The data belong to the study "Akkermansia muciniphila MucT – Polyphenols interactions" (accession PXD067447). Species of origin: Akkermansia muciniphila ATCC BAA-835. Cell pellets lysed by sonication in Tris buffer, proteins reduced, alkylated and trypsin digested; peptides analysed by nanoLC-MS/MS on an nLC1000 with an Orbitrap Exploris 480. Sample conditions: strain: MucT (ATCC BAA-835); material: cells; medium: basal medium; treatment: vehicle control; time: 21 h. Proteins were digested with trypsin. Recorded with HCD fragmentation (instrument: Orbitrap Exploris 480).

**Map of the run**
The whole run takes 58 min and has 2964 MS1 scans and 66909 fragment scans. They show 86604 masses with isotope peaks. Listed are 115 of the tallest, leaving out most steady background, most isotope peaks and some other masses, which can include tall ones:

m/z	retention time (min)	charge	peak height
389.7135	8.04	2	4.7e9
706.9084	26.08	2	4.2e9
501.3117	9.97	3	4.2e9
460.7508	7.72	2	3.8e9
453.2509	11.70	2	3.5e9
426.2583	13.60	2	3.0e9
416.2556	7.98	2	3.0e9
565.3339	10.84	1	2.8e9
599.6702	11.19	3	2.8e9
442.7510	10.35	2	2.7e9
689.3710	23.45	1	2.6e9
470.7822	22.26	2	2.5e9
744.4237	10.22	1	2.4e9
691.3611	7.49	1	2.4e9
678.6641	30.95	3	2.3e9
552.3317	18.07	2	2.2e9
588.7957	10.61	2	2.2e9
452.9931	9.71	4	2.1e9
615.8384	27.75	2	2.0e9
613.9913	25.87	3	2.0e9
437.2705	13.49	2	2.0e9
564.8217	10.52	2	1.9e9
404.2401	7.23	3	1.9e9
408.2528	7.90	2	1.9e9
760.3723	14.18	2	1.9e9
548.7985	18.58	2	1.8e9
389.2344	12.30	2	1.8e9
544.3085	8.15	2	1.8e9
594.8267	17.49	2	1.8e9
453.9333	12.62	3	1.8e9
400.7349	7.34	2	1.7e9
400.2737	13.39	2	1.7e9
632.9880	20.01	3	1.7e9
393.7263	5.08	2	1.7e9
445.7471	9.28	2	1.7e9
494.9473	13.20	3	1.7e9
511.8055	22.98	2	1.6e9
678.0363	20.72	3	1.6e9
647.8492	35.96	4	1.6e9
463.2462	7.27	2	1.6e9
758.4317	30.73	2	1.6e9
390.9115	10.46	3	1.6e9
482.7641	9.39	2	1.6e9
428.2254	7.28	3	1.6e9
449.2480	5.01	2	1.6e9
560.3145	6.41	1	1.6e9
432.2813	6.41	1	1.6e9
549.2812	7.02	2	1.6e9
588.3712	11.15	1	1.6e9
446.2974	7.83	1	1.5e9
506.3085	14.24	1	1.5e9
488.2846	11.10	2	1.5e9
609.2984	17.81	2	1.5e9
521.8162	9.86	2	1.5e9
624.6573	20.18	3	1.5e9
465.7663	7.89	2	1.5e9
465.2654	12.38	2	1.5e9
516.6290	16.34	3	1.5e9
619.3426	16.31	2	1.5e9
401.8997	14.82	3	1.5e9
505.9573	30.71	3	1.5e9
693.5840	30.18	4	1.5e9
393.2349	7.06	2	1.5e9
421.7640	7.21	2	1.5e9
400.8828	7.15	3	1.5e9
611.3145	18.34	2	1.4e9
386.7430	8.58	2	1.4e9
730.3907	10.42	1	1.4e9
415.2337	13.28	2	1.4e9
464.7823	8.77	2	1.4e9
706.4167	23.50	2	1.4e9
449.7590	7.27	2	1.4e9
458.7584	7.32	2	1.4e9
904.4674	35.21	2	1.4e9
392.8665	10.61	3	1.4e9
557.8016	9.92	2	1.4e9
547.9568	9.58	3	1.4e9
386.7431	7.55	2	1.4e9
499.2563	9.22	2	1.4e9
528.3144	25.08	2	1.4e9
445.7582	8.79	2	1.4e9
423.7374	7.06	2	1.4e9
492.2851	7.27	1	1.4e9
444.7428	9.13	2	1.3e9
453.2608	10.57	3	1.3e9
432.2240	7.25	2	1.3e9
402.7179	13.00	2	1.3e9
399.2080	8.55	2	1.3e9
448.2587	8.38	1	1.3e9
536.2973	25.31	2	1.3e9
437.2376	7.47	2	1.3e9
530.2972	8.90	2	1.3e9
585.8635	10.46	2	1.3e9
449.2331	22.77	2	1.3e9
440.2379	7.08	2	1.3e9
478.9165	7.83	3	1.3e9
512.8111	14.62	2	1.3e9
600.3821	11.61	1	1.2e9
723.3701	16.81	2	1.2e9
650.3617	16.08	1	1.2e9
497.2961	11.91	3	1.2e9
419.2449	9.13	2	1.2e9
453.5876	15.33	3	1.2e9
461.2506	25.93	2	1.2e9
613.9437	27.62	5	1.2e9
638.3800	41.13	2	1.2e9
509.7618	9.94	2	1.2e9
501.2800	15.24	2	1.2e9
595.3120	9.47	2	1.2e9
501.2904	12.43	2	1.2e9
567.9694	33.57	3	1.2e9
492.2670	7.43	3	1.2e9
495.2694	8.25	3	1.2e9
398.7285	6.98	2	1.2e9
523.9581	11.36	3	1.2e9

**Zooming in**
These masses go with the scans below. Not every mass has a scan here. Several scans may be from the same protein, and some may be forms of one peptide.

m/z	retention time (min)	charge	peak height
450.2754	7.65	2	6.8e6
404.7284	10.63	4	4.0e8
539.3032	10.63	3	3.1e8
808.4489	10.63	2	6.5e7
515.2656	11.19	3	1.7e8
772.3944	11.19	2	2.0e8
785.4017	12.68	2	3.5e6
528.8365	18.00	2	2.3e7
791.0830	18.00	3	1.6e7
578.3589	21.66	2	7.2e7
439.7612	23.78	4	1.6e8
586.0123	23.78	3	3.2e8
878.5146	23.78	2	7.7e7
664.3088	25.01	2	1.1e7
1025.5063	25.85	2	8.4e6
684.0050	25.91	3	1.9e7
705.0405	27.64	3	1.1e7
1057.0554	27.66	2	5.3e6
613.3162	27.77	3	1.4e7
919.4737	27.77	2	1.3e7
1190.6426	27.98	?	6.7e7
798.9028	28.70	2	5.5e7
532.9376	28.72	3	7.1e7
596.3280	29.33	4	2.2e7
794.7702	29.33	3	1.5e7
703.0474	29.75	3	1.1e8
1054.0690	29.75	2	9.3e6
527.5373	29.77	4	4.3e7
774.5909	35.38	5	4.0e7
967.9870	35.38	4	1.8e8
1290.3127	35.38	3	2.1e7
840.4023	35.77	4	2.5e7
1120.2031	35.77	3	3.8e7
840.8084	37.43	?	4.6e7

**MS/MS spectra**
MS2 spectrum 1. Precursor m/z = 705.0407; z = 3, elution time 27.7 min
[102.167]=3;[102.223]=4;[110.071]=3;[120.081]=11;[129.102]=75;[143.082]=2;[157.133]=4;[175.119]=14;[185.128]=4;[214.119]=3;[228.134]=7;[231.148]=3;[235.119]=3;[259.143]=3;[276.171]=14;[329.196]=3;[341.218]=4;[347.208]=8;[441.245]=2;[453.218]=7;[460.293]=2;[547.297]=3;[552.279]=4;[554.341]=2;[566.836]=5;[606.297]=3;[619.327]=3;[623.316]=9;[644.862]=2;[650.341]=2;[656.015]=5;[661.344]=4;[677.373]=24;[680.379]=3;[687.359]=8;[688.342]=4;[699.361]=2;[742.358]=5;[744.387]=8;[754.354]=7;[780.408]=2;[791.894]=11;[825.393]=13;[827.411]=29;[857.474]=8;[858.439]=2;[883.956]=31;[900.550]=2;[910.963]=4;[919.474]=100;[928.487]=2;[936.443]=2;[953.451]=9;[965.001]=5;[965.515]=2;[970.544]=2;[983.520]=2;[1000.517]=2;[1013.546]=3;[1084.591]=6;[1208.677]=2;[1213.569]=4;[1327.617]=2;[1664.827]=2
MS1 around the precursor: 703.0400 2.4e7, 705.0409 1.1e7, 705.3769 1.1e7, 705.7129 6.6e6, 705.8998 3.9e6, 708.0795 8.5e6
Peptide: FKALAVRNPYQAMAVYDR [almost certain]
Fragment ions: 120.081 Imm-F, 157.133 int(AL-CO), 175.119 y1, 185.128 int(AL), 259.143 b2-NH3, 276.171 b2, 329.196 b3-H2O, 347.208 b3, 460.293 b4, 552.279 y4, 623.316 y5, 644.862 b11(2+), 656.015 y17(3+), 680.379 b12(2+), 699.361 parent-NH3(3+), 742.358 y12(2+), 754.354 y6, 791.894 y13(2+), 825.393 y7, 827.411 y14(2+), 883.956 y15(2+), 900.550 b8, 910.963 y16-NH3(2+), 919.474 y16(2+), 953.451 y8, 983.520 y17(2+), 1213.569 y10, 1327.617 y11

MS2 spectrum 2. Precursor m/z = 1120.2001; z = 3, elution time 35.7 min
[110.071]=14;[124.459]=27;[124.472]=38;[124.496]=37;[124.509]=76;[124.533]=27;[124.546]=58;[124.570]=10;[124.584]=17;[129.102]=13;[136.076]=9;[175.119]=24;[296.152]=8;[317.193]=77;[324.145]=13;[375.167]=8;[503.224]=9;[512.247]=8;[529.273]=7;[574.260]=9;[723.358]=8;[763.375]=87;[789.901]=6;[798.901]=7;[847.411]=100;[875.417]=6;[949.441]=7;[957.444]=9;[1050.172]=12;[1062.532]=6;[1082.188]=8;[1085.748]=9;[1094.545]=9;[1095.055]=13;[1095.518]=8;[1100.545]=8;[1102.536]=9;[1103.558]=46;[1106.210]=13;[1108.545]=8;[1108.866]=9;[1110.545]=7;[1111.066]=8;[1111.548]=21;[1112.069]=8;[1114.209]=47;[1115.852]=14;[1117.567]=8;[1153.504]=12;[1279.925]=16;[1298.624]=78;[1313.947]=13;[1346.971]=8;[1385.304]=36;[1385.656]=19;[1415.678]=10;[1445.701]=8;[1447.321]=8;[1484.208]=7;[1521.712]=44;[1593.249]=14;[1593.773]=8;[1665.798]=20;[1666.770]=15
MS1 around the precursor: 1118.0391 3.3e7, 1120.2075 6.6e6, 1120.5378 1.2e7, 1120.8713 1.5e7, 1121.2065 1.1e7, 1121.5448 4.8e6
Peptide: NPYQAMAVYDRLRDGYPGSAALADAYPDAAR [highly likely]
Fragment ions: 136.076 Imm-Y, 175.119 y1, 317.193 y3, 375.167 b3, 503.224 b4, 512.247 y5-NH3, 529.273 y5, 574.260 b5, 723.358 y15(2+), 763.375 y7, 789.901 b13(2+), 847.411 b14(2+), 875.417 b8, 949.441 y9, 957.444 b16(2+), 1062.532 y10, 1082.188 y30(3+), 1094.545 y21-H2O(2+), 1095.055 y21-NH3(2+), 1103.558 y21(2+), 1114.209 parent-H2O(3+), 1153.504 b10, 1298.624 b24(2+), 1415.678 b26(2+), 1445.701 y15, 1484.208 y28-NH3(2+), 1521.712 b28(2+), 1665.798 y17

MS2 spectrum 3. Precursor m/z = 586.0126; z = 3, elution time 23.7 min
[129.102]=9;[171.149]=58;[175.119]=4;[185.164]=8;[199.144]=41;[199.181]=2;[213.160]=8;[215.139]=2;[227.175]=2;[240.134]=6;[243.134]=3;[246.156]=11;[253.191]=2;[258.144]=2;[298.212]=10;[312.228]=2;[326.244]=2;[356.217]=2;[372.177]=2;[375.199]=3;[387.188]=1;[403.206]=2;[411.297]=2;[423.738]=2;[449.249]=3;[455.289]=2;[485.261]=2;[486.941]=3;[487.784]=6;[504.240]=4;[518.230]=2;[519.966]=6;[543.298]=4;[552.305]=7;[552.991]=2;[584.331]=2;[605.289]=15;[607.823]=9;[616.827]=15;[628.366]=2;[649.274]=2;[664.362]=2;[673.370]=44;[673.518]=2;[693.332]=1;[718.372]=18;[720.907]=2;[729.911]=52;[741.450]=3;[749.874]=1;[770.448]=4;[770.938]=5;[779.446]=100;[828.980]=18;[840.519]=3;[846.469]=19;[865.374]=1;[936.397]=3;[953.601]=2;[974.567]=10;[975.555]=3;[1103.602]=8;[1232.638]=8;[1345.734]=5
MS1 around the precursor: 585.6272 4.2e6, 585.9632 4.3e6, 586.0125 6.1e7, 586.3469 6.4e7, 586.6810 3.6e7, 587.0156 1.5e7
Peptide: VVVLLEEKKLTEEAR [almost certain]
Fragment ions: 171.149 a2, 175.119 y1, 185.164 int(VL-CO), 199.144 b2, 199.181 int(LL-CO), 213.160 int(VL), 215.139 int(LT), 227.175 int(LL), 240.134 int(EK-H2O), 243.134 int(LE), 246.156 y2, 258.144 int(EK), 298.212 b3, 312.228 int(VVL), 326.244 int(VLL), 356.217 int(LLE), 372.177 int(LEE), 375.199 y3, 387.188 int(EEK), 411.297 b4, 423.738 y7(2+), 455.289 int(VLLE), 485.261 int(LLEE), 486.941 y12(3+), 487.784 y8(2+), 504.240 y4, 519.966 y13(3+), 543.298 y9-H2O(2+), 552.305 y9(2+), 552.991 y14(3+), 605.289 y5, 607.823 y10-H2O(2+), 616.827 y10(2+), 664.362 y11-H2O(2+), 673.370 y11(2+), 718.372 y6, 720.907 y12-H2O(2+), 729.911 y12(2+), 770.448 y13-H2O(2+), 770.938 y13-NH3(2+), 779.446 y13(2+), 828.980 y14(2+), 846.469 y7, 974.567 y8, 1103.602 y9, 1232.638 y10, 1345.734 y11

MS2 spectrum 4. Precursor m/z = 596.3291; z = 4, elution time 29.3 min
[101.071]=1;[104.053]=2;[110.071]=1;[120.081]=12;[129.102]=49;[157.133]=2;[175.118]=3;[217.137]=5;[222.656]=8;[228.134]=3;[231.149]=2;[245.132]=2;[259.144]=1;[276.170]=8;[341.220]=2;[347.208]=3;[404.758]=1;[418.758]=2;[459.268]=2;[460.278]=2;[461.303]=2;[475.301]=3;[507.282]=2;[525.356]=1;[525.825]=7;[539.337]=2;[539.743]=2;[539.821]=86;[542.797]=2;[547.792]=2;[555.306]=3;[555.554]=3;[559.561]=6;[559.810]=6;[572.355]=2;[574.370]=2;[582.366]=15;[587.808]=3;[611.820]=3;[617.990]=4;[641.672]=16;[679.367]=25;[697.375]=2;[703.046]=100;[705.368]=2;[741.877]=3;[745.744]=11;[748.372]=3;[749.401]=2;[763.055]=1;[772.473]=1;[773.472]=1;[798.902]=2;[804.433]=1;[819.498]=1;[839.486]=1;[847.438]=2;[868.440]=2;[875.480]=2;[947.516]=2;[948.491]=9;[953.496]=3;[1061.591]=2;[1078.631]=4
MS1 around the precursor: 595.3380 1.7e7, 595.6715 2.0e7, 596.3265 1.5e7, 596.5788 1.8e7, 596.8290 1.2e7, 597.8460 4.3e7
Relative to scan 1, this peptide measures about 269.19 Da heavier. Recurring here: that scan's b2, b3 and y1. Moved by the same mass, divided by the ion's charge: that scan's y17(3+) to 745.744 (y19(3+) here).
Peptide: FKALAVRNPYQAMAVYDRLR [almost certain]
Fragment ions: 101.071 Imm-Q, 104.053 Imm-M, 120.081 Imm-F, 175.118 y1, 222.656 y3(2+), 259.144 b2-NH3, 276.170 b2, 347.208 b3, 547.792 y9(2+), 559.561 y19(4+), 559.810 y19(4+) iso1, 611.820 y10(2+), 617.990 y15(3+), 641.672 y16(3+), 679.367 y17(3+), 703.046 y18(3+), 705.368 y5-NH3, 741.877 y12(2+), 745.744 y19(3+), 798.902 y13(2+), 804.433 y6-NH3, 868.440 y14-NH3(2+), 875.480 y7-NH3, 953.496 y16-NH3(2+)

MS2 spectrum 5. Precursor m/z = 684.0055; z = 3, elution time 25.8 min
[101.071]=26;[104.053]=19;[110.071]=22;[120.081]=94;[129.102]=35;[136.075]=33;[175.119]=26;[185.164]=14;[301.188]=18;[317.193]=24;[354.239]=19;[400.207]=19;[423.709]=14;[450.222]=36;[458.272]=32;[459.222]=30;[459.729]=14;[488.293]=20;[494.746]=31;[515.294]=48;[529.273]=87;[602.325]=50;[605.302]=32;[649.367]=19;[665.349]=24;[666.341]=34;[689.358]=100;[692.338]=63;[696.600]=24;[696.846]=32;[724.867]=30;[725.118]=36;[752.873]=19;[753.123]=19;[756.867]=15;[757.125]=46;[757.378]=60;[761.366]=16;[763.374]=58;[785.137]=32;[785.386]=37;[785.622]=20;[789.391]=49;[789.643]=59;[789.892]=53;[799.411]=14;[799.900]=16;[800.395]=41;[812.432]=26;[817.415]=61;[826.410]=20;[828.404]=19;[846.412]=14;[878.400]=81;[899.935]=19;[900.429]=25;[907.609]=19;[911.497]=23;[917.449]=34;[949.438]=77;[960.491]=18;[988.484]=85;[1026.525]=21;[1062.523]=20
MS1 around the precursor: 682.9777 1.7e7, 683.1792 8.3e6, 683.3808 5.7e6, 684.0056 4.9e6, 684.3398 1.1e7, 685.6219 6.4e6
Relative to scan 2, the neutral mass is about 1308.58 Da lighter. The peaks in common include that scan's y1, y3, y5, y7, y9 and y10.
Peptide: LRDGYPGSAALADAYPDAAR [almost certain]
Fragment ions: 136.075 Imm-Y, 175.119 y1, 317.193 y3, 423.709 b8(2+), 450.222 b9-H2O(2+), 494.746 b10(2+), 529.273 y5, 605.302 b5, 692.338 y6, 761.366 b15(2+), 763.374 y7, 828.404 b8-H2O, 846.412 b8, 878.400 y8, 900.429 b9-NH3, 917.449 b9, 949.438 y9, 960.491 a10, 988.484 b10, 1062.523 y10
Another precursor seems to contribute: LVIHDAYVDKPMSEMSVQSSGPVSR [z=4] - 458.272 y4, 515.294 y5, 602.325 y6, 649.367 b6, 689.358 y7, 812.432 b7, 817.415 y8, 911.497 b8, 1026.525 b9

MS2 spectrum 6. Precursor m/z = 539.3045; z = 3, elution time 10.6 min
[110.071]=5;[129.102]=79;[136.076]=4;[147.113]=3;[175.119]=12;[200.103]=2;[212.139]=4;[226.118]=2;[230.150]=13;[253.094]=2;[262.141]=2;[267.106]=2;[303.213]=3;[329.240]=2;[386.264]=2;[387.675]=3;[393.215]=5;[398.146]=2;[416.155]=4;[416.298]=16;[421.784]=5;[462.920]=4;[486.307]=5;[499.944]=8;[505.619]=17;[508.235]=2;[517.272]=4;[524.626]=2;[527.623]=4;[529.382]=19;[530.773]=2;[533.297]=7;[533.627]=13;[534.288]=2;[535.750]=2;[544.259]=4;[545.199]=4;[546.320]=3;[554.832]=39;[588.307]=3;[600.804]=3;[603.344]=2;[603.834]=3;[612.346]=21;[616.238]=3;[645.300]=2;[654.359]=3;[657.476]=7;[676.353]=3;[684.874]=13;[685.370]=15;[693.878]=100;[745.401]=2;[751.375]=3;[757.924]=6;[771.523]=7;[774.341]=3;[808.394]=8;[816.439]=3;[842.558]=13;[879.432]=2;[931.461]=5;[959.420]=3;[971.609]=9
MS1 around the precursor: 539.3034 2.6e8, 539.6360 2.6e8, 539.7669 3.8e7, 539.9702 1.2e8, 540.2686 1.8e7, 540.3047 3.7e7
Peptide: TKYDHEANKLLKR [almost certain]
Fragment ions: 110.071 Imm-H, 136.076 Imm-Y, 175.119 y1, 212.139 b2-H2O, 230.150 b2, 253.094 int(DH), 303.213 y2, 329.240 y5(2+), 386.264 y6(2+), 387.675 b6(2+), 393.215 b3, 416.155 int(YDH), 416.298 y3, 421.784 y7(2+), 462.920 y11(3+), 486.307 y8(2+), 505.619 y12(3+), 508.235 b4, 529.382 y4, 533.297 parent-H2O(3+), 533.627 parent-NH3(3+), 535.750 b9-NH3(2+), 544.259 b9(2+), 545.199 int(YDHE), 546.320 y9-NH3(2+), 554.832 y9(2+), 600.804 b10(2+), 603.344 y10-H2O(2+), 603.834 y10-NH3(2+), 612.346 y10(2+), 645.300 b5, 657.476 y5, 684.874 y11-H2O(2+), 685.370 y11-NH3(2+), 693.878 y11(2+), 757.924 y12(2+), 771.523 y6, 774.341 b6, 842.558 y7, 959.420 b8

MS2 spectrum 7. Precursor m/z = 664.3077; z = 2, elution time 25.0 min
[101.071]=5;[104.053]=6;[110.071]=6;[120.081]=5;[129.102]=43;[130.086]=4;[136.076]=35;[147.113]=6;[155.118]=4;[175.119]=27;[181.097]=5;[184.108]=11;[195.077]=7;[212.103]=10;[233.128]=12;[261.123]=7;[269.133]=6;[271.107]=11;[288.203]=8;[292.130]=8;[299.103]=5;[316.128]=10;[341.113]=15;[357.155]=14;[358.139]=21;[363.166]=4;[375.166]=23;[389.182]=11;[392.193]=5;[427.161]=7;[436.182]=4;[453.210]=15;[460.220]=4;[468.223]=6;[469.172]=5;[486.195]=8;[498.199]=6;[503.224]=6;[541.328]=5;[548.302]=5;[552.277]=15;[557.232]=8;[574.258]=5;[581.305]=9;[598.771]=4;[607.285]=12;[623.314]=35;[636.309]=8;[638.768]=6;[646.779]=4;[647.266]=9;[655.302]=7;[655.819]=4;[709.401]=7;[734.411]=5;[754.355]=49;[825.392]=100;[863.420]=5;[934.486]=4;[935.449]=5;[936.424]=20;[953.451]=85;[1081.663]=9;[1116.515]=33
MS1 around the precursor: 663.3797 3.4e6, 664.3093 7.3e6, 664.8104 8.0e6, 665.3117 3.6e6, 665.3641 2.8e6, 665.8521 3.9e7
Relative to scan 1, this peptide measures about 785.50 Da lighter. The peaks in common include scan 1's y1, y4, y5, y6, y7 and y8.
Peptide: NPYQAMAVYDR [almost certain]
Fragment ions: 101.071 Imm-Q, 104.053 Imm-M, 136.076 Imm-Y, 175.119 y1, 184.108 a2, 195.077 b2-NH3, 212.103 b2, 233.128 int(PY-CO), 261.123 int(PY), 292.130 int(YQ), 357.155 b3-H2O, 358.139 b3-NH3, 363.166 int(YQA), 375.166 b3, 389.182 int(PYQ), 436.182 y3-NH3, 453.210 y3, 460.220 int(PYQA), 468.223 y8-H2O(2+), 486.195 b4-NH3, 503.224 b4, 552.277 y4, 557.232 b5-NH3, 574.258 b5, 598.771 y10-NH3(2+), 607.285 y10(2+), 623.314 y5, 655.302 parent-H2O(2+), 754.355 y6, 825.392 y7, 936.424 y8-NH3, 953.451 y8, 1116.515 y9

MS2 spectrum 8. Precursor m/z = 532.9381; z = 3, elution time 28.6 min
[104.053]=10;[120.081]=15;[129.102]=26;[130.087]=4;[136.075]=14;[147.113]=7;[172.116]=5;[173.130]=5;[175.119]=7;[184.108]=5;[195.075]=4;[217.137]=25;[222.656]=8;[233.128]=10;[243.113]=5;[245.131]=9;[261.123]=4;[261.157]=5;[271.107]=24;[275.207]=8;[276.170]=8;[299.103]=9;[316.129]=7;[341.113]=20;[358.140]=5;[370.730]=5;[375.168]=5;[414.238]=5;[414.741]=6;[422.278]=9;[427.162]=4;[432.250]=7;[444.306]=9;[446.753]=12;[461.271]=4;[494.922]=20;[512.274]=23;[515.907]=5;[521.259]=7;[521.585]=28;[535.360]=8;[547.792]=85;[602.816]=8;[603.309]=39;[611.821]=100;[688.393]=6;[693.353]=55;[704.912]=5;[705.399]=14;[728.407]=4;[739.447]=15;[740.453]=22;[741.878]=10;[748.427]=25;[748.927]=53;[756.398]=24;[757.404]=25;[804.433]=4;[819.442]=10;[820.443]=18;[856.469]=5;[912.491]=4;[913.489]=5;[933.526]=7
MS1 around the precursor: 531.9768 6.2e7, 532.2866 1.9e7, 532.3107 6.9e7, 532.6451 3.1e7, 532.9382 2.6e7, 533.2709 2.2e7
Relative to scan 7, the neutral mass is about 269.19 Da heavier. Recurring here: that scan's b3 and y1. Moved by the same mass, divided by the ion's charge: scan 7's y10(2+) to 741.878 (y12(2+) here).
Peptide: NPYQAMAVYDRLR [almost certain]
Fragment ions: 104.053 Imm-M, 136.075 Imm-Y, 175.119 y1, 184.108 a2, 195.075 b2-NH3, 222.656 y3(2+), 233.128 int(PY-CO), 261.123 int(PY), 358.140 b3-NH3, 375.168 b3, 444.306 y3, 446.753 y7(2+), 494.922 y12(3+), 512.274 y8(2+), 547.792 y9(2+), 602.816 y10-H2O(2+), 603.309 y10-NH3(2+), 611.821 y10(2+), 693.353 y11(2+), 741.878 y12(2+), 804.433 y6-NH3
Another precursor seems to contribute: VSDRLAGGVGFLFKK [z=3] - 147.113 y1, 275.207 y2, 422.278 y3, 535.360 y4, 739.447 y6, 756.398 b8, 912.491 b10

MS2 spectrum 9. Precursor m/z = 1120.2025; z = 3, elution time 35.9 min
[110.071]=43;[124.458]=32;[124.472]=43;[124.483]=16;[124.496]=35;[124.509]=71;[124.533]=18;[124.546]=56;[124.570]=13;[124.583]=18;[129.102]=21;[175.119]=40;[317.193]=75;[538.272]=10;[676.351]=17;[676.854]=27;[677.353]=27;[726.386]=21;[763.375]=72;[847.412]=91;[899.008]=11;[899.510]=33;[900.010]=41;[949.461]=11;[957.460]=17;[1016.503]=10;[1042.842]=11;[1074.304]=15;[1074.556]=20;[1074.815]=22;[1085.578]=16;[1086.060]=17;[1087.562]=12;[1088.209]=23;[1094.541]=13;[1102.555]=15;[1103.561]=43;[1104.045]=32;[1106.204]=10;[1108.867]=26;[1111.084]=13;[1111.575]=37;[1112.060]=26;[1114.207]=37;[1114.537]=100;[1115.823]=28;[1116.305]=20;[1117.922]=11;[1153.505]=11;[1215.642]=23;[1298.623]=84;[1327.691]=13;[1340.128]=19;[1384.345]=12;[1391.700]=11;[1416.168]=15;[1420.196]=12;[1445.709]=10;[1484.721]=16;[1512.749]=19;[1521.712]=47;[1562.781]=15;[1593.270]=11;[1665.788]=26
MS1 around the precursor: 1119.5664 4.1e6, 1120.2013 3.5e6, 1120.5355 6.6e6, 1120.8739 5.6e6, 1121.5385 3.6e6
Same precursor as scan 2 and at about the same time. Shared peaks include that scan's b24(2+), b28(2+), y1, y3, y7, y15, y17 and y21(2+).
Peptide: NPYQAMAVYDRLRDGYPGSAALADAYPDAAR [about even]
Fragment ions: 175.119 y1, 317.193 y3, 763.375 y7, 847.412 b14(2+), 957.460 b16(2+), 1016.503 y20-H2O(2+), 1094.541 y21-H2O(2+), 1103.561 y21(2+), 1114.207 parent-H2O(3+), 1114.537 parent-NH3(3+), 1153.505 b10, 1298.623 b24(2+), 1420.196 y27-NH3(2+), 1445.709 y15, 1521.712 b28(2+), 1665.788 y17

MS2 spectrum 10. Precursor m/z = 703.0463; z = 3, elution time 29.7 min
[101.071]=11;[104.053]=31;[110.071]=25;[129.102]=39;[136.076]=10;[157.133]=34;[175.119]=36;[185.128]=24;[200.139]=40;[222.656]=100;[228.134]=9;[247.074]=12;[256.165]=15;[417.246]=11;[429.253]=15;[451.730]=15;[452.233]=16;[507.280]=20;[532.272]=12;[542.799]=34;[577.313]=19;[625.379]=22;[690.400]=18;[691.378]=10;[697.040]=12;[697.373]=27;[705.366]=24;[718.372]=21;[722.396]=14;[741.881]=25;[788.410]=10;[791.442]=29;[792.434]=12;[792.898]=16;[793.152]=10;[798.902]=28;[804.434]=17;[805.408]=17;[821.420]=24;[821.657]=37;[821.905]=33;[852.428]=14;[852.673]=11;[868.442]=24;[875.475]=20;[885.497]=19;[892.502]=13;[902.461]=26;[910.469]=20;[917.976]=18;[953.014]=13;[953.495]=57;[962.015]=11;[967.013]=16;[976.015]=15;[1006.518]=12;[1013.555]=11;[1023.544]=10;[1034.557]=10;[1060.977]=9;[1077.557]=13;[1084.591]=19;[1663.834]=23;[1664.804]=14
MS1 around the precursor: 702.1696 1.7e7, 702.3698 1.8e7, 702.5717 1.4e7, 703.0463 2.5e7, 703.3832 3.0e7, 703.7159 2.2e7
Compared with scan 4, the neutral mass is about 275.17 Da lighter. The peaks in common include scan 4's y1, y3(2+), y12(2+) and y13(2+).
Peptide: ALAVRNPYQAMAVYDRLR [almost certain]
Fragment ions: 101.071 Imm-Q, 104.053 Imm-M, 136.076 Imm-Y, 157.133 a2, 175.119 y1, 185.128 b2, 222.656 y3(2+), 256.165 b3, 507.280 b9(2+), 542.799 b10(2+), 625.379 b6, 697.040 parent-H2O(3+), 697.373 parent-NH3(3+), 705.366 y5-NH3, 722.396 y5, 741.881 y12(2+), 798.902 y13(2+), 804.434 y6-NH3, 868.442 y14-NH3(2+), 875.475 y7-NH3, 885.497 b8, 892.502 y7, 910.469 b16(2+), 917.976 y15-NH3(2+), 953.495 y16-NH3(2+), 962.015 y16(2+), 967.013 b17(2+), 1006.518 y8-NH3, 1013.555 b9, 1023.544 y8, 1077.557 y9-NH3, 1084.591 b10, 1663.834 b15

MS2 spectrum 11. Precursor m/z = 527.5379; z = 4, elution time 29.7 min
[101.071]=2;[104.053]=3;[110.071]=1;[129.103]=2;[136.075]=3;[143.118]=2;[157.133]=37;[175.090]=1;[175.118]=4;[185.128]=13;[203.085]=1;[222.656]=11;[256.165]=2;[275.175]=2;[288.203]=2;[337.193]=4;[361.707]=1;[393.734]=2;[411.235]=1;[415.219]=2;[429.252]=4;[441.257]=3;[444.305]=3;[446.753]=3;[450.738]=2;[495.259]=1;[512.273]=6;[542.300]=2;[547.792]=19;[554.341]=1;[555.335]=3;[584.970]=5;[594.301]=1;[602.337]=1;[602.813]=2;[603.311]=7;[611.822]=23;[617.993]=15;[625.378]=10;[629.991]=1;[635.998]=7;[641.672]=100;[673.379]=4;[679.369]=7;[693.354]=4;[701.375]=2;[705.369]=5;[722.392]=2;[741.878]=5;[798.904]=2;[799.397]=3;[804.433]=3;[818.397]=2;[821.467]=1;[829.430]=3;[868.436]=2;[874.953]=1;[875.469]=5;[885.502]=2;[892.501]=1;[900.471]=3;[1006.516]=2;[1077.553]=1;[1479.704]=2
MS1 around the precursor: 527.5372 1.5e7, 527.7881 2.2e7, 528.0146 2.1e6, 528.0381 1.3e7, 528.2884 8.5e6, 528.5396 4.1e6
The same neutral mass as scan 10, at another charge and at about the same time. The peaks in common include that scan's b6, b8, y1, y3(2+), y5, y7, y12(2+) and y13(2+).
Peptide: ALAVRNPYQAMAVYDRLR [almost certain]
Fragment ions: 101.071 Imm-Q, 104.053 Imm-M, 136.075 Imm-Y, 157.133 a2, 175.090 int(AM-CO), 175.118 y1, 185.128 b2, 203.085 int(AM), 222.656 y3(2+), 256.165 b3, 288.203 y2, 411.235 y6(2+), 441.257 int(AVRN), 444.305 y3, 446.753 y7(2+), 512.273 y8(2+), 542.300 y4-NH3, 547.792 y9(2+), 584.970 y14(3+), 602.813 y10-H2O(2+), 603.311 y10-NH3(2+), 611.822 y10(2+), 617.993 y15(3+), 625.378 b6, 641.672 y16(3+), 679.369 y17(3+), 693.354 y11(2+), 705.369 y5-NH3, 722.392 y5, 741.878 y12(2+), 798.904 y13(2+), 804.433 y6-NH3, 821.467 y6, 868.436 y14-NH3(2+), 875.469 y7-NH3, 885.502 b8, 892.501 y7, 1006.516 y8-NH3, 1077.553 y9-NH3

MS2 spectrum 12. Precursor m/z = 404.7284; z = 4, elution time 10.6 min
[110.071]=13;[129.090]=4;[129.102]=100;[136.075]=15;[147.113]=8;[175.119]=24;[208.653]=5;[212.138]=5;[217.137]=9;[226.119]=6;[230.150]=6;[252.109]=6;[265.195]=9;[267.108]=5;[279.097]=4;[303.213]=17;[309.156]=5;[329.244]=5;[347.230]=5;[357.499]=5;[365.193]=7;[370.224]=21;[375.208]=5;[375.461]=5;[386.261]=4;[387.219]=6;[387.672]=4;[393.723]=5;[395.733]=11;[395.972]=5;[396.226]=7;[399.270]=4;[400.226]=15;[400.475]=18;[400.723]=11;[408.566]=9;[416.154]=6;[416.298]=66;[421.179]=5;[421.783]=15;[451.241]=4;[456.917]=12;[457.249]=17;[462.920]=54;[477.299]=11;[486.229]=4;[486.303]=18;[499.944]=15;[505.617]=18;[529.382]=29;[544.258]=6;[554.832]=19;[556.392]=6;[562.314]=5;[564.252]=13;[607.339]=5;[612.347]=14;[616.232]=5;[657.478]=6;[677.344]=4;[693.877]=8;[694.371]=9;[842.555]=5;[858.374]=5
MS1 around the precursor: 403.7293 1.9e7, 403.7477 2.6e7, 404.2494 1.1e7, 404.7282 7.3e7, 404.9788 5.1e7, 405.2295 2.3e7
Same neutral mass as scan 6, at another charge and at about the same time. Recurring here: that scan's y7, y7(2+), y8(2+), y9(2+), y10(2+), y11(2+), y11(3+) and y12(3+).
Peptide: TKYDHEANKLLKR [almost certain]
Fragment ions: 110.071 Imm-H, 136.075 Imm-Y, 175.119 y1, 208.653 y3(2+), 212.138 b2-H2O, 230.150 b2, 265.195 y4(2+), 267.108 int(HE), 279.097 int(YD), 303.213 y2, 329.244 y5(2+), 370.224 y9(3+), 386.261 y6(2+), 387.672 b6(2+), 399.270 y3-NH3, 400.226 parent-H2O(4+), 400.475 parent-NH3(4+), 400.723 parent-NH3(4+) iso1, 408.566 y10(3+), 416.154 int(YDH), 416.298 y3, 421.783 y7(2+), 462.920 y11(3+), 477.299 y8-H2O(2+), 486.303 y8(2+), 505.617 y12(3+), 529.382 y4, 544.258 b9(2+), 554.832 y9(2+), 612.347 y10(2+), 657.478 y5, 693.877 y11(2+), 842.555 y7

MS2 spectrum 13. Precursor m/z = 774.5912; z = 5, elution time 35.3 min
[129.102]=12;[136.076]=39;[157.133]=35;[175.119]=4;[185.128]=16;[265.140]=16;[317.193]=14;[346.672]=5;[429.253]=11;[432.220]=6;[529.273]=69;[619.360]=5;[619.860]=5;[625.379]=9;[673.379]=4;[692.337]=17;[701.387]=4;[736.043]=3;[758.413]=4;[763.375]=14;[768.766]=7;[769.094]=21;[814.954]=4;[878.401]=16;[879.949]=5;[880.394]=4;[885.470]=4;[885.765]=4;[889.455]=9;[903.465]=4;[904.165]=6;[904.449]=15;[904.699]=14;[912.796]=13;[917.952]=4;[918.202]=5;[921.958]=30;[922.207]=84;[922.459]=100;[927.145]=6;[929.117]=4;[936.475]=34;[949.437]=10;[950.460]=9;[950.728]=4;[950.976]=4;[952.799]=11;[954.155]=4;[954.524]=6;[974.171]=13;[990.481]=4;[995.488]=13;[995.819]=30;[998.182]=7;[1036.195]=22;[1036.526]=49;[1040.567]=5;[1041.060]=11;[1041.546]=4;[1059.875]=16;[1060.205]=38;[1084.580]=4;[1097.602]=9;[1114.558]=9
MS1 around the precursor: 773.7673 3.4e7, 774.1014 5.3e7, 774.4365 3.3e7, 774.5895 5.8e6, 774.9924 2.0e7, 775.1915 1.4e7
Against scan 2, this peptide measures about 510.34 Da heavier. Shared peaks include that scan's y1, y3, y5, y7 and y9.
Peptide: ALAVRNPYQAMAVYDRLRDGYPGSAALADAYPDAAR [highly likely]
Fragment ions: 136.076 Imm-Y, 157.133 a2, 175.119 y1, 185.128 b2, 265.140 y5(2+), 317.193 y3, 346.672 y6(2+), 432.220 y4, 529.273 y5, 625.379 b6, 692.337 y6, 736.043 y21(3+), 763.375 y7, 878.401 y8, 912.796 b25(3+), 929.117 y26(3+), 936.475 b26(3+), 949.437 y9, 952.799 y27(3+), 974.171 b27(3+), 995.488 y28(3+), 995.819 y28(3+) iso1, 1036.195 b29(3+), 1036.526 b29(3+) iso1, 1059.875 b30(3+), 1060.205 b30(3+) iso1

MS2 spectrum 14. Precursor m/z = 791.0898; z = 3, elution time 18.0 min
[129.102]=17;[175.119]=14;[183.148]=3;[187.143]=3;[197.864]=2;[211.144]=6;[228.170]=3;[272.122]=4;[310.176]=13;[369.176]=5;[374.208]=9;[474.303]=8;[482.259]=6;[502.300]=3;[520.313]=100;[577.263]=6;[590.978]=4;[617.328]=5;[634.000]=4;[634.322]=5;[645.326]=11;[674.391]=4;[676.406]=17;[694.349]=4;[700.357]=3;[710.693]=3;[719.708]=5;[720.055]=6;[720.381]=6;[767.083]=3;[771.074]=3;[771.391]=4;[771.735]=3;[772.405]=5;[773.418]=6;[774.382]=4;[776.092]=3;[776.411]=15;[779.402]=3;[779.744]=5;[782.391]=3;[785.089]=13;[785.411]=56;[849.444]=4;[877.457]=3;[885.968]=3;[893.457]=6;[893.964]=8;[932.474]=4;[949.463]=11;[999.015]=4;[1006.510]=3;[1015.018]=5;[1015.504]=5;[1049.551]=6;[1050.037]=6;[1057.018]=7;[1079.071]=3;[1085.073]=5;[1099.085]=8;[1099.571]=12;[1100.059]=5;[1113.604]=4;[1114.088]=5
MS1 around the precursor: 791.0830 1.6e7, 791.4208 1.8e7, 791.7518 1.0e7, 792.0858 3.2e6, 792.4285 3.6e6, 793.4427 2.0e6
Peptide: KLTEEARAAQNAREEAEVTVR [highly likely]
Fragment ions: 175.119 y1, 474.303 y4, 674.391 y6, 710.693 y19(3+), 720.381 b13(2+), 772.405 y14(2+), 776.411 b14-NH3(2+), 785.089 parent-H2O(3+), 785.411 parent-NH3(3+), 849.444 b15(2+), 877.457 y16-NH3(2+), 885.968 y16(2+), 932.474 y8, 949.463 b17(2+), 999.015 b18(2+), 1006.510 y18-NH3(2+), 1015.018 y18(2+), 1049.551 b19(2+), 1057.018 y19-NH3(2+), 1099.085 b20(2+)

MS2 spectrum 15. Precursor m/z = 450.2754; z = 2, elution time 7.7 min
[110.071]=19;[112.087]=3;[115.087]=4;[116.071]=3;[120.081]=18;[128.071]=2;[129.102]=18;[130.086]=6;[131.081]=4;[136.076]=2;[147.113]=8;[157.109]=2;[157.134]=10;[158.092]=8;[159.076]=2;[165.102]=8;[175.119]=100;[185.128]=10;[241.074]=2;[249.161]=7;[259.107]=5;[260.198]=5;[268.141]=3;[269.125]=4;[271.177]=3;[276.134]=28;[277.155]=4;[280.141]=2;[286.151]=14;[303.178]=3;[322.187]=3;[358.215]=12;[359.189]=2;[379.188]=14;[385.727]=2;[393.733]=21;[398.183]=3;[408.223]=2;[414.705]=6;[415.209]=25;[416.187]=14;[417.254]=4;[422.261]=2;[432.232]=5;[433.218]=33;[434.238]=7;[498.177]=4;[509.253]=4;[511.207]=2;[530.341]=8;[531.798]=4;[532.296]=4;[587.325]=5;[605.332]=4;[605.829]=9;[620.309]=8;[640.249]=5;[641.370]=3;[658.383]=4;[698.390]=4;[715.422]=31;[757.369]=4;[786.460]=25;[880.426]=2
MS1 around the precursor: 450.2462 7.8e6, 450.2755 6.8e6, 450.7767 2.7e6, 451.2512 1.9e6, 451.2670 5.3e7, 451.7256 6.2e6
Peptide: IAGQLNRK [almost certain]
Fragment ions: 112.087 Imm-R-NH3, 129.102 y1-H2O, 130.086 y1-NH3, 147.113 y1, 157.134 a2, 185.128 b2, 358.215 y6(2+), 393.733 y7(2+), 417.254 y3, 530.341 y4, 641.370 y5-NH3, 698.390 y6-NH3, 715.422 y6, 786.460 y7

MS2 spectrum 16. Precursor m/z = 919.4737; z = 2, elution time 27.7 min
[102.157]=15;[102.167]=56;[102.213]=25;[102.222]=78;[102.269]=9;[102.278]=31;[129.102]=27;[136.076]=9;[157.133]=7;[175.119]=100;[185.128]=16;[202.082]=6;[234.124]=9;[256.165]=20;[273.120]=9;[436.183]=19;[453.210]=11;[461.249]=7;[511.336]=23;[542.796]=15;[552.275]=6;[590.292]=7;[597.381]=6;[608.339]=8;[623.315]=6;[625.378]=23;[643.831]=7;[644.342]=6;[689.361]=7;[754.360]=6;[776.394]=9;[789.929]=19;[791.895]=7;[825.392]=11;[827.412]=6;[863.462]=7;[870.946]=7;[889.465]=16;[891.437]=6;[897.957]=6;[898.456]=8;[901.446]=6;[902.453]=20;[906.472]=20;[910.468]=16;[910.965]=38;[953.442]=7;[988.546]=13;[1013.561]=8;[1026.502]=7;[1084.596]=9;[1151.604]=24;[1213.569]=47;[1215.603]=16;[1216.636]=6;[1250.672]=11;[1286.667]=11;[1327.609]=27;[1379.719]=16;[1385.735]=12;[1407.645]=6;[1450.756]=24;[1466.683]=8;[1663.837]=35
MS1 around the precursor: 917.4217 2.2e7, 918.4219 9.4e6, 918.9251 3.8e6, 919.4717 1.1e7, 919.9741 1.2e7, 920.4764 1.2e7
Compared with scan 10, this peptide measures about 269.18 Da lighter. Shared peaks include that scan's b2, b3, b6, b9, b10, b10(2+), b15 and y1. Moved by the same mass, divided by the ion's charge: that scan's y5 to 453.210 (y3 here), y7 to 623.315 (y5 here), y8 to 754.360 (y6 here), y16(2+) to 827.412 (y14(2+) here).
Peptide: ALAVRNPYQAMAVYDR [almost certain]
Fragment ions: 136.076 Imm-Y, 157.133 a2, 175.119 y1, 185.128 b2, 256.165 b3, 273.120 y2-NH3, 436.183 y3-NH3, 453.210 y3, 511.336 b5, 542.796 b10(2+), 552.275 y4, 597.381 a6, 623.315 y5, 625.378 b6, 643.831 b12(2+), 754.360 y6, 791.895 y13(2+), 825.392 y7, 827.412 y14(2+), 910.468 parent-H2O(2+), 910.965 parent-NH3(2+), 953.442 y8, 1013.561 b9, 1084.596 b10, 1213.569 y10, 1286.667 b12, 1327.609 y11, 1385.735 b13, 1466.683 y12-NH3, 1663.837 b15

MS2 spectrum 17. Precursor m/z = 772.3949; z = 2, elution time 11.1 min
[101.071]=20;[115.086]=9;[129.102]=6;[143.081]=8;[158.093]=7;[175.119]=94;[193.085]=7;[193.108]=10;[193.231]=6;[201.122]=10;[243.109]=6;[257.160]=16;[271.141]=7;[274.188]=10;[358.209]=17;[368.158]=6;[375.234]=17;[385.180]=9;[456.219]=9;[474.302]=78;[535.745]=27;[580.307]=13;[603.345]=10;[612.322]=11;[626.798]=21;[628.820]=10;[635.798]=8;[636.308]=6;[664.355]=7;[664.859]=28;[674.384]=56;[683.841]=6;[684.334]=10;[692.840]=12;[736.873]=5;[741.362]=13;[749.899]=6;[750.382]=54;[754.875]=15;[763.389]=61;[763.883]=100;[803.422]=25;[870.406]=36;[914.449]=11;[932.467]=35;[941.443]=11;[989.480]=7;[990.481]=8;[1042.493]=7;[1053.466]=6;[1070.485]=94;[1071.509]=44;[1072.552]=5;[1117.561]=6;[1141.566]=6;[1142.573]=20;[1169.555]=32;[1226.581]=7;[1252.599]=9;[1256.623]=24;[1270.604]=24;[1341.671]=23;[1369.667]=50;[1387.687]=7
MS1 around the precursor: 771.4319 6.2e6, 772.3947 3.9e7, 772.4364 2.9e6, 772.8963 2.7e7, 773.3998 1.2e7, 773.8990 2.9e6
Against scan 14, this peptide measures about 827.47 Da lighter. Recurring here: that scan's y1, y4, y6 and y8.
Peptide: AAQNAREEAEVTVR [almost certain]
Fragment ions: 101.071 Imm-Q, 115.086 a2, 143.081 b2, 158.093 y1-NH3, 175.119 y1, 201.122 int(VT), 243.109 int(QN), 257.160 y2-NH3, 271.141 b3, 274.188 y2, 358.209 y3-NH3, 368.158 b4-NH3, 375.234 y3, 385.180 b4, 456.219 b5, 474.302 y4, 535.745 b10(2+), 580.307 y10(2+), 603.345 y5, 612.322 b6, 626.798 b12-H2O(2+), 628.820 y11-NH3(2+), 635.798 b12(2+), 674.384 y6, 692.840 y12-NH3(2+), 736.873 y13(2+), 741.362 b7, 763.389 parent-H2O(2+), 763.883 parent-NH3(2+), 803.422 y7, 870.406 b8, 914.449 y8-H2O, 932.467 y8, 941.443 b9, 1042.493 a10, 1053.466 b10-NH3, 1070.485 b10, 1142.573 y10-NH3, 1169.555 b11, 1252.599 b12-H2O, 1256.623 y11-NH3, 1270.604 b12, 1341.671 a13, 1369.667 b13

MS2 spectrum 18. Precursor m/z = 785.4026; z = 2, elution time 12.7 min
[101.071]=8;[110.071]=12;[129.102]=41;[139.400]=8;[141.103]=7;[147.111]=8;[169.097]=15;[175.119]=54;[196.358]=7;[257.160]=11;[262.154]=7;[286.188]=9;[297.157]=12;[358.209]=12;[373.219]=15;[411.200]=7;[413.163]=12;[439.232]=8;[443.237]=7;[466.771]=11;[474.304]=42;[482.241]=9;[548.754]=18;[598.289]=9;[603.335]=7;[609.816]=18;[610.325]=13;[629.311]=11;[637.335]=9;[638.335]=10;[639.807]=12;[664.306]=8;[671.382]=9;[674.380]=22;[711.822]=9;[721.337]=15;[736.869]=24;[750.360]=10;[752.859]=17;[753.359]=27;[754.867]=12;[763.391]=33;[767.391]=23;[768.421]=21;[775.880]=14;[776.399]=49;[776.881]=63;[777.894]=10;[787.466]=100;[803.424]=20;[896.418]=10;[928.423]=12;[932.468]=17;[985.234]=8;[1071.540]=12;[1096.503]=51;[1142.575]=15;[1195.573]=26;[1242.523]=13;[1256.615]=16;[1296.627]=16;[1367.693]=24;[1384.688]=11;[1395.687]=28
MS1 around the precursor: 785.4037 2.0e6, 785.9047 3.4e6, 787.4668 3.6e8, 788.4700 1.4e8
Compared with scan 17, this peptide measures about 26.02 Da heavier. Shared peaks include scan 17's y1, y4, y5, y6, y7, y8 and y13(2+). Shifted by that mass: scan 17's b2 to 169.097, b3 to 297.157, b4 to 411.200, b5 to 482.241, b6 to 638.335.
Peptide: [Delta:H(2)C(2)]-AAQNAREEAEVTVR [highly likely]
Fragment ions: 101.071 Imm-Q, 141.103 a2, 169.097 b2, 175.119 y1, 257.160 y2-NH3, 297.157 b3, 358.209 y3-NH3, 411.200 b4, 474.304 y4, 482.241 b5, 548.754 b10(2+), 598.289 b11(2+), 603.335 y5, 637.335 y11(2+), 638.335 b6, 639.807 b12-H2O(2+), 674.380 y6, 736.869 y13(2+), 750.360 b7-NH3, 767.391 b7, 776.399 parent-H2O(2+), 776.881 parent-NH3(2+), 803.424 y7, 896.418 b8, 932.468 y8, 1071.540 y9-NH3, 1096.503 b10, 1142.575 y10-NH3, 1195.573 b11, 1256.615 y11-NH3, 1296.627 b12, 1367.693 a13, 1384.688 y12-NH3, 1395.687 b13

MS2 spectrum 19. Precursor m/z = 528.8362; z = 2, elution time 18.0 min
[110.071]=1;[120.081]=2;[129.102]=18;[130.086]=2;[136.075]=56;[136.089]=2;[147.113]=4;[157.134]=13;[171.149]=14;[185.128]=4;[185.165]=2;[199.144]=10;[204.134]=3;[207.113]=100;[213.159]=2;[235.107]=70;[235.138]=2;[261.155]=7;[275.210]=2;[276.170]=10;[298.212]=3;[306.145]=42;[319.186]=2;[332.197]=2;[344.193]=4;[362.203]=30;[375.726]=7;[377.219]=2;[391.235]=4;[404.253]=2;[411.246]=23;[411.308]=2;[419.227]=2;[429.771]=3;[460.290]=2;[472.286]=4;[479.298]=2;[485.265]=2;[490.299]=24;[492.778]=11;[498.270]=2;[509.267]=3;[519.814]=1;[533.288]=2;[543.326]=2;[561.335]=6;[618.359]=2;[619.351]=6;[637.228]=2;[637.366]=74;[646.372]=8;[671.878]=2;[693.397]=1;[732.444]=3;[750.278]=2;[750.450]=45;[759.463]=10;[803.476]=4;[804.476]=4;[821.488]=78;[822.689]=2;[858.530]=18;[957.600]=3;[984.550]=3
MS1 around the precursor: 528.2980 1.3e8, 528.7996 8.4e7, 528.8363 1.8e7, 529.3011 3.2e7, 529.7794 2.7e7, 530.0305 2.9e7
Relative to scan 3, this peptide measures about 699.36 Da lighter. The peaks in common include scan 3's b2 and b3. Shifted by that mass: that scan's y7 to 147.113 (y1 here), y8 to 275.210 (y2 here), y9 to 404.253 (y3 here), y10 to 533.288 (y4 here), y11 to 646.372 (y5 here).
Peptide: VVVLLEEKK [highly likely]
Fragment ions: 129.102 y1-H2O, 130.086 y1-NH3, 147.113 y1, 171.149 a2, 199.144 b2, 275.210 y2, 298.212 b3, 404.253 y3, 429.771 y7(2+), 479.298 y8(2+), 533.288 y4, 646.372 y5, 759.463 y6, 858.530 y7, 957.600 y8

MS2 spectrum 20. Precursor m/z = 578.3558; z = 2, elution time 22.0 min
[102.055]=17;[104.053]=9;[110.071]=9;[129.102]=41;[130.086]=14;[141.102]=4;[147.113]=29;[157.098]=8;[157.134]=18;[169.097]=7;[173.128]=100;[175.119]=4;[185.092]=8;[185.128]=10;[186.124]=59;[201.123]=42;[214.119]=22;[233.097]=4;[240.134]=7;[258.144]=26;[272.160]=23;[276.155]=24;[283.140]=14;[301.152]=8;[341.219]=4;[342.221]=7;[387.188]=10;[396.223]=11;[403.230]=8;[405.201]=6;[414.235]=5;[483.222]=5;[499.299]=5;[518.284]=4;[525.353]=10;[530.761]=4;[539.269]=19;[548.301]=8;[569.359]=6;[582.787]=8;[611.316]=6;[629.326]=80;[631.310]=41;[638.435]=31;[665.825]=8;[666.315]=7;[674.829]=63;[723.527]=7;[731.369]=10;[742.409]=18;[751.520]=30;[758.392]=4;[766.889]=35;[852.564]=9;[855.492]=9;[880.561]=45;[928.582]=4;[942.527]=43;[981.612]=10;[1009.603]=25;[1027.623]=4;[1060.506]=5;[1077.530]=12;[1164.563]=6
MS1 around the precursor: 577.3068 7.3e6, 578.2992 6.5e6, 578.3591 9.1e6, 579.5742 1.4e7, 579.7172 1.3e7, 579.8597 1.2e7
Peptide: ARVVVLLEEK [highly likely]
Fragment ions: 102.055 Imm-E, 129.102 y1-H2O, 130.086 y1-NH3, 147.113 y1, 258.144 y2-H2O, 276.155 y2, 387.188 y3-H2O, 405.201 y3, 518.284 y4, 525.353 b5, 569.359 parent-H2O(2+), 638.435 b6, 723.527 a7, 751.520 b7, 852.564 a8, 880.561 b8, 928.582 y8, 981.612 a9, 1009.603 b9

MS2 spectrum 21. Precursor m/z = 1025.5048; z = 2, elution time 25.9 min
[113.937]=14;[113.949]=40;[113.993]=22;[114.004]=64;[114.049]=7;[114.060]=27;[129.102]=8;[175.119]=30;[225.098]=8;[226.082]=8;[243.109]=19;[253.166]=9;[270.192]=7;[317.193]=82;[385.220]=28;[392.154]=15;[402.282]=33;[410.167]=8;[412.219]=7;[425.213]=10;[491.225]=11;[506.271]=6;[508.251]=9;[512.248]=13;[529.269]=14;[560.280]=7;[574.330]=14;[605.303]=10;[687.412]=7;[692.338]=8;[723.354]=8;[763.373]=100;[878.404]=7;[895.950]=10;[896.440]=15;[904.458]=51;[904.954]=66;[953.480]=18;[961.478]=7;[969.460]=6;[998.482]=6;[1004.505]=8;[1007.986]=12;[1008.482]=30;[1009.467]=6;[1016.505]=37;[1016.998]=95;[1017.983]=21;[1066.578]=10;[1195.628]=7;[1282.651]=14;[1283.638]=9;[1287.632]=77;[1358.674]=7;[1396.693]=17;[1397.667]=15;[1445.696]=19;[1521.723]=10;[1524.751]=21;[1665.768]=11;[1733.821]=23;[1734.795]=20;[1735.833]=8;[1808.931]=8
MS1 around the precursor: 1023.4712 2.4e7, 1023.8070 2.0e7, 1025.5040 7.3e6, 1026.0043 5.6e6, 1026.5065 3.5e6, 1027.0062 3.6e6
Same neutral mass as scan 5, in a different charge state and at about the same time. Recurring here: scan 5's b5, y1, y3, y5, y6, y7 and y8.
Peptide: LRDGYPGSAALADAYPDAAR [highly likely]
Fragment ions: 175.119 y1, 253.166 b2-NH3, 270.192 b2, 317.193 y3, 385.220 b3, 425.213 b4-NH3, 512.248 y5-NH3, 529.269 y5, 605.303 b5, 692.338 y6, 723.354 y15(2+), 763.373 y7, 878.404 y8, 1016.505 parent-H2O(2+), 1016.998 parent-NH3(2+), 1287.632 b13, 1358.674 b14, 1445.696 y15, 1521.723 b15, 1665.768 y17, 1733.821 b17

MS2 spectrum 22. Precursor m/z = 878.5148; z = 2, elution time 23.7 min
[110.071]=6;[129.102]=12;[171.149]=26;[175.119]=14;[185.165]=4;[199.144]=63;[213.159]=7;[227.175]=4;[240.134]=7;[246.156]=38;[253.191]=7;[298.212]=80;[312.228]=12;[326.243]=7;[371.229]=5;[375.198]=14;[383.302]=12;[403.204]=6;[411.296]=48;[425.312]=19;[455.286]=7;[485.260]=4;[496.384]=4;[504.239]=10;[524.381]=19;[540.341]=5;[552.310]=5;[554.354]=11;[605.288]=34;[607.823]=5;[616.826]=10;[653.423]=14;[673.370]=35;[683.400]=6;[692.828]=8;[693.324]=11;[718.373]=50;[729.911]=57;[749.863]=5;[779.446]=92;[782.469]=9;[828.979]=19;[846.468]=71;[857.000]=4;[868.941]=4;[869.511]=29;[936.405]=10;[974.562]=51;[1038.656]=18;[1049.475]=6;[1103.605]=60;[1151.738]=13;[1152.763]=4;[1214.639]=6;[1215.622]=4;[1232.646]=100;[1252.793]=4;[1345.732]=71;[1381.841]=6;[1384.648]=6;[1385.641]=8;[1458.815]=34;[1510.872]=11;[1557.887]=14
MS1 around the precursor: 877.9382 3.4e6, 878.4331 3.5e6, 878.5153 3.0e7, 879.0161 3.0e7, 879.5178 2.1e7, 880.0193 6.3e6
Same neutral mass as scan 3, in a different charge state and at about the same time. The peaks in common include scan 3's y9(2+), y10, y10(2+), y11, y11(2+), y12(2+), y13(2+) and y14(2+).
Peptide: VVVLLEEKKLTEEAR [almost certain]
Fragment ions: 171.149 a2, 175.119 y1, 185.165 int(VL-CO), 199.144 b2, 213.159 int(VL), 227.175 int(LL), 246.156 y2, 298.212 b3, 312.228 int(VVL), 326.243 int(VLL), 375.198 y3, 383.302 a4, 411.296 b4, 425.312 int(VVLL), 455.286 int(VLLE), 485.260 int(LLEE), 496.384 a5, 504.239 y4, 524.381 b5, 552.310 y9(2+), 605.288 y5, 607.823 y10-H2O(2+), 616.826 y10(2+), 653.423 b6, 673.370 y11(2+), 718.373 y6, 729.911 y12(2+), 779.446 y13(2+), 782.469 b7, 828.979 y14(2+), 846.468 y7, 869.511 parent-H2O(2+), 974.562 y8, 1038.656 b9, 1103.605 y9, 1151.738 b10, 1214.639 y10-H2O, 1215.622 y10-NH3, 1232.646 y10, 1252.793 b11, 1345.732 y11, 1381.841 b12, 1458.815 y12, 1510.872 b13, 1557.887 y13

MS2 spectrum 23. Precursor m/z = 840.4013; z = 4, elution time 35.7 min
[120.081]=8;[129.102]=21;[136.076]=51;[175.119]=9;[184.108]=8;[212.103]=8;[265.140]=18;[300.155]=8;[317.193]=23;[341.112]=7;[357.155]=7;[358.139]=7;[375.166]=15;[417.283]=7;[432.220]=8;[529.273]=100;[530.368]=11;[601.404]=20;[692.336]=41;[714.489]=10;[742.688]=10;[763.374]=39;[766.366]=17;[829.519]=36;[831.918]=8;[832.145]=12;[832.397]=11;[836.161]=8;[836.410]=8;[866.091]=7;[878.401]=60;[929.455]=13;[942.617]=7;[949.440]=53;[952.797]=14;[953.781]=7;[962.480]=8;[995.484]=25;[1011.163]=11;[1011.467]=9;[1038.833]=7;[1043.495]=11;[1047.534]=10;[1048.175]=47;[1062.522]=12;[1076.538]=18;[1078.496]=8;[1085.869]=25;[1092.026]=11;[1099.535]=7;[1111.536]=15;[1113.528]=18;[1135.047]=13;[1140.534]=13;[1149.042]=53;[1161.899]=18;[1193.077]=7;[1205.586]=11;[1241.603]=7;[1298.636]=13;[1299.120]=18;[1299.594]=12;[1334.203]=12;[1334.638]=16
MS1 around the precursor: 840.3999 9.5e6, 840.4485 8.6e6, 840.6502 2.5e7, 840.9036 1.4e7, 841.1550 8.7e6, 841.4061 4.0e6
The same neutral mass as scan 2, at another charge and at about the same time. Shared peaks include that scan's b3, y1, y3, y5, y7, y9 and y10.
Peptide: NPYQAMAVYDRLRDGYPGSAALADAYPDAAR [highly likely]
Fragment ions: 136.076 Imm-Y, 175.119 y1, 184.108 a2, 212.103 b2, 265.140 y5(2+), 300.155 int(LAD), 317.193 y3, 357.155 b3-H2O, 358.139 b3-NH3, 375.166 b3, 432.220 y4, 529.273 y5, 692.336 y6, 742.688 b20(3+), 763.374 y7, 766.366 b21(3+), 878.401 y8, 949.440 y9, 952.797 y27(3+), 995.484 y28(3+), 1062.522 y10, 1113.528 b20(2+), 1140.534 b21-NH3(2+), 1149.042 b21(2+), 1205.586 b22(2+)

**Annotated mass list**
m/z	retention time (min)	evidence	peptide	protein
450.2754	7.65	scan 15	IAGQLNRK	Uncharacterized protein (B2UL22)
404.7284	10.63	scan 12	TKYDHEANKLLKR	Uncharacterized protein (B2UL22)
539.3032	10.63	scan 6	TKYDHEANKLLKR	Uncharacterized protein (B2UL22)
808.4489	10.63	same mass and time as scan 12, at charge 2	TKYDHEANKLLKR	Uncharacterized protein (B2UL22)
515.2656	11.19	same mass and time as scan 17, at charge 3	AAQNAREEAEVTVR	Uncharacterized protein (B2UL22)
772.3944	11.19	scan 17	AAQNAREEAEVTVR	Uncharacterized protein (B2UL22)
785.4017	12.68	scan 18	[Delta:H(2)C(2)]-AAQNAREEAEVTVR	Uncharacterized protein (B2UL22)
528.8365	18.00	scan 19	VVVLLEEKK	Uncharacterized protein (B2UL22)
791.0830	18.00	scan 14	KLTEEARAAQNAREEAEVTVR	Uncharacterized protein (B2UL22)
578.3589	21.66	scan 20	ARVVVLLEEK	Uncharacterized protein (B2UL22)
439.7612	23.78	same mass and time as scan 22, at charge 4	VVVLLEEKKLTEEAR	Uncharacterized protein (B2UL22)
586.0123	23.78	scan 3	VVVLLEEKKLTEEAR	Uncharacterized protein (B2UL22)
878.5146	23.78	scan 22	VVVLLEEKKLTEEAR	Uncharacterized protein (B2UL22)
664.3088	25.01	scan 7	NPYQAMAVYDR	Uncharacterized protein (B2UL22)
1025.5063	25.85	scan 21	LRDGYPGSAALADAYPDAAR	Uncharacterized protein (B2UL22)
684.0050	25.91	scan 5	LRDGYPGSAALADAYPDAAR	Uncharacterized protein (B2UL22)
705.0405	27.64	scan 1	FKALAVRNPYQAMAVYDR	Uncharacterized protein (B2UL22)
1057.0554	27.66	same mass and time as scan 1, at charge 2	FKALAVRNPYQAMAVYDR	Uncharacterized protein (B2UL22)
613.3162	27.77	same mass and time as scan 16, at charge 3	ALAVRNPYQAMAVYDR	Uncharacterized protein (B2UL22)
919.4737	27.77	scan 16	ALAVRNPYQAMAVYDR	Uncharacterized protein (B2UL22)
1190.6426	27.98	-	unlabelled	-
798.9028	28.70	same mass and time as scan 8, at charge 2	NPYQAMAVYDRLR	Uncharacterized protein (B2UL22)
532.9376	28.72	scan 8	NPYQAMAVYDRLR	Uncharacterized protein (B2UL22)
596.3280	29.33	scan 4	FKALAVRNPYQAMAVYDRLR	Uncharacterized protein (B2UL22)
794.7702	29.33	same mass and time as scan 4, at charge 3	FKALAVRNPYQAMAVYDRLR	Uncharacterized protein (B2UL22)
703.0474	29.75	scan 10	ALAVRNPYQAMAVYDRLR	Uncharacterized protein (B2UL22)
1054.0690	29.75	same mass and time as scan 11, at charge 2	ALAVRNPYQAMAVYDRLR	Uncharacterized protein (B2UL22)
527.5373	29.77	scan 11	ALAVRNPYQAMAVYDRLR	Uncharacterized protein (B2UL22)
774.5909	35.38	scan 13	ALAVRNPYQAMAVYDRLRDGYPGSAALADAYPDAAR	Uncharacterized protein (B2UL22)
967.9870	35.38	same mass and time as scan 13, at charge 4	ALAVRNPYQAMAVYDRLRDGYPGSAALADAYPDAAR	Uncharacterized protein (B2UL22)
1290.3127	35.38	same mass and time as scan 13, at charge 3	ALAVRNPYQAMAVYDRLRDGYPGSAALADAYPDAAR	Uncharacterized protein (B2UL22)
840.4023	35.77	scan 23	NPYQAMAVYDRLRDGYPGSAALADAYPDAAR	Uncharacterized protein (B2UL22)
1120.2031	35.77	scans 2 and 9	NPYQAMAVYDRLRDGYPGSAALADAYPDAAR	Uncharacterized protein (B2UL22)
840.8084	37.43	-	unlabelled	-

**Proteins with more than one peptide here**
- Scans 1, 2, 3, 4, 5, 6, 7, 8, 10, 11, 12, 13, 14, 15, 16, 17, 18, 19, 20, 21, 22 and 23: 16 peptides of Uncharacterized protein (Amuc_1473, B2UL22). These scans cover residues 122-211 of its 408 residues. Scan 9 may belong here too.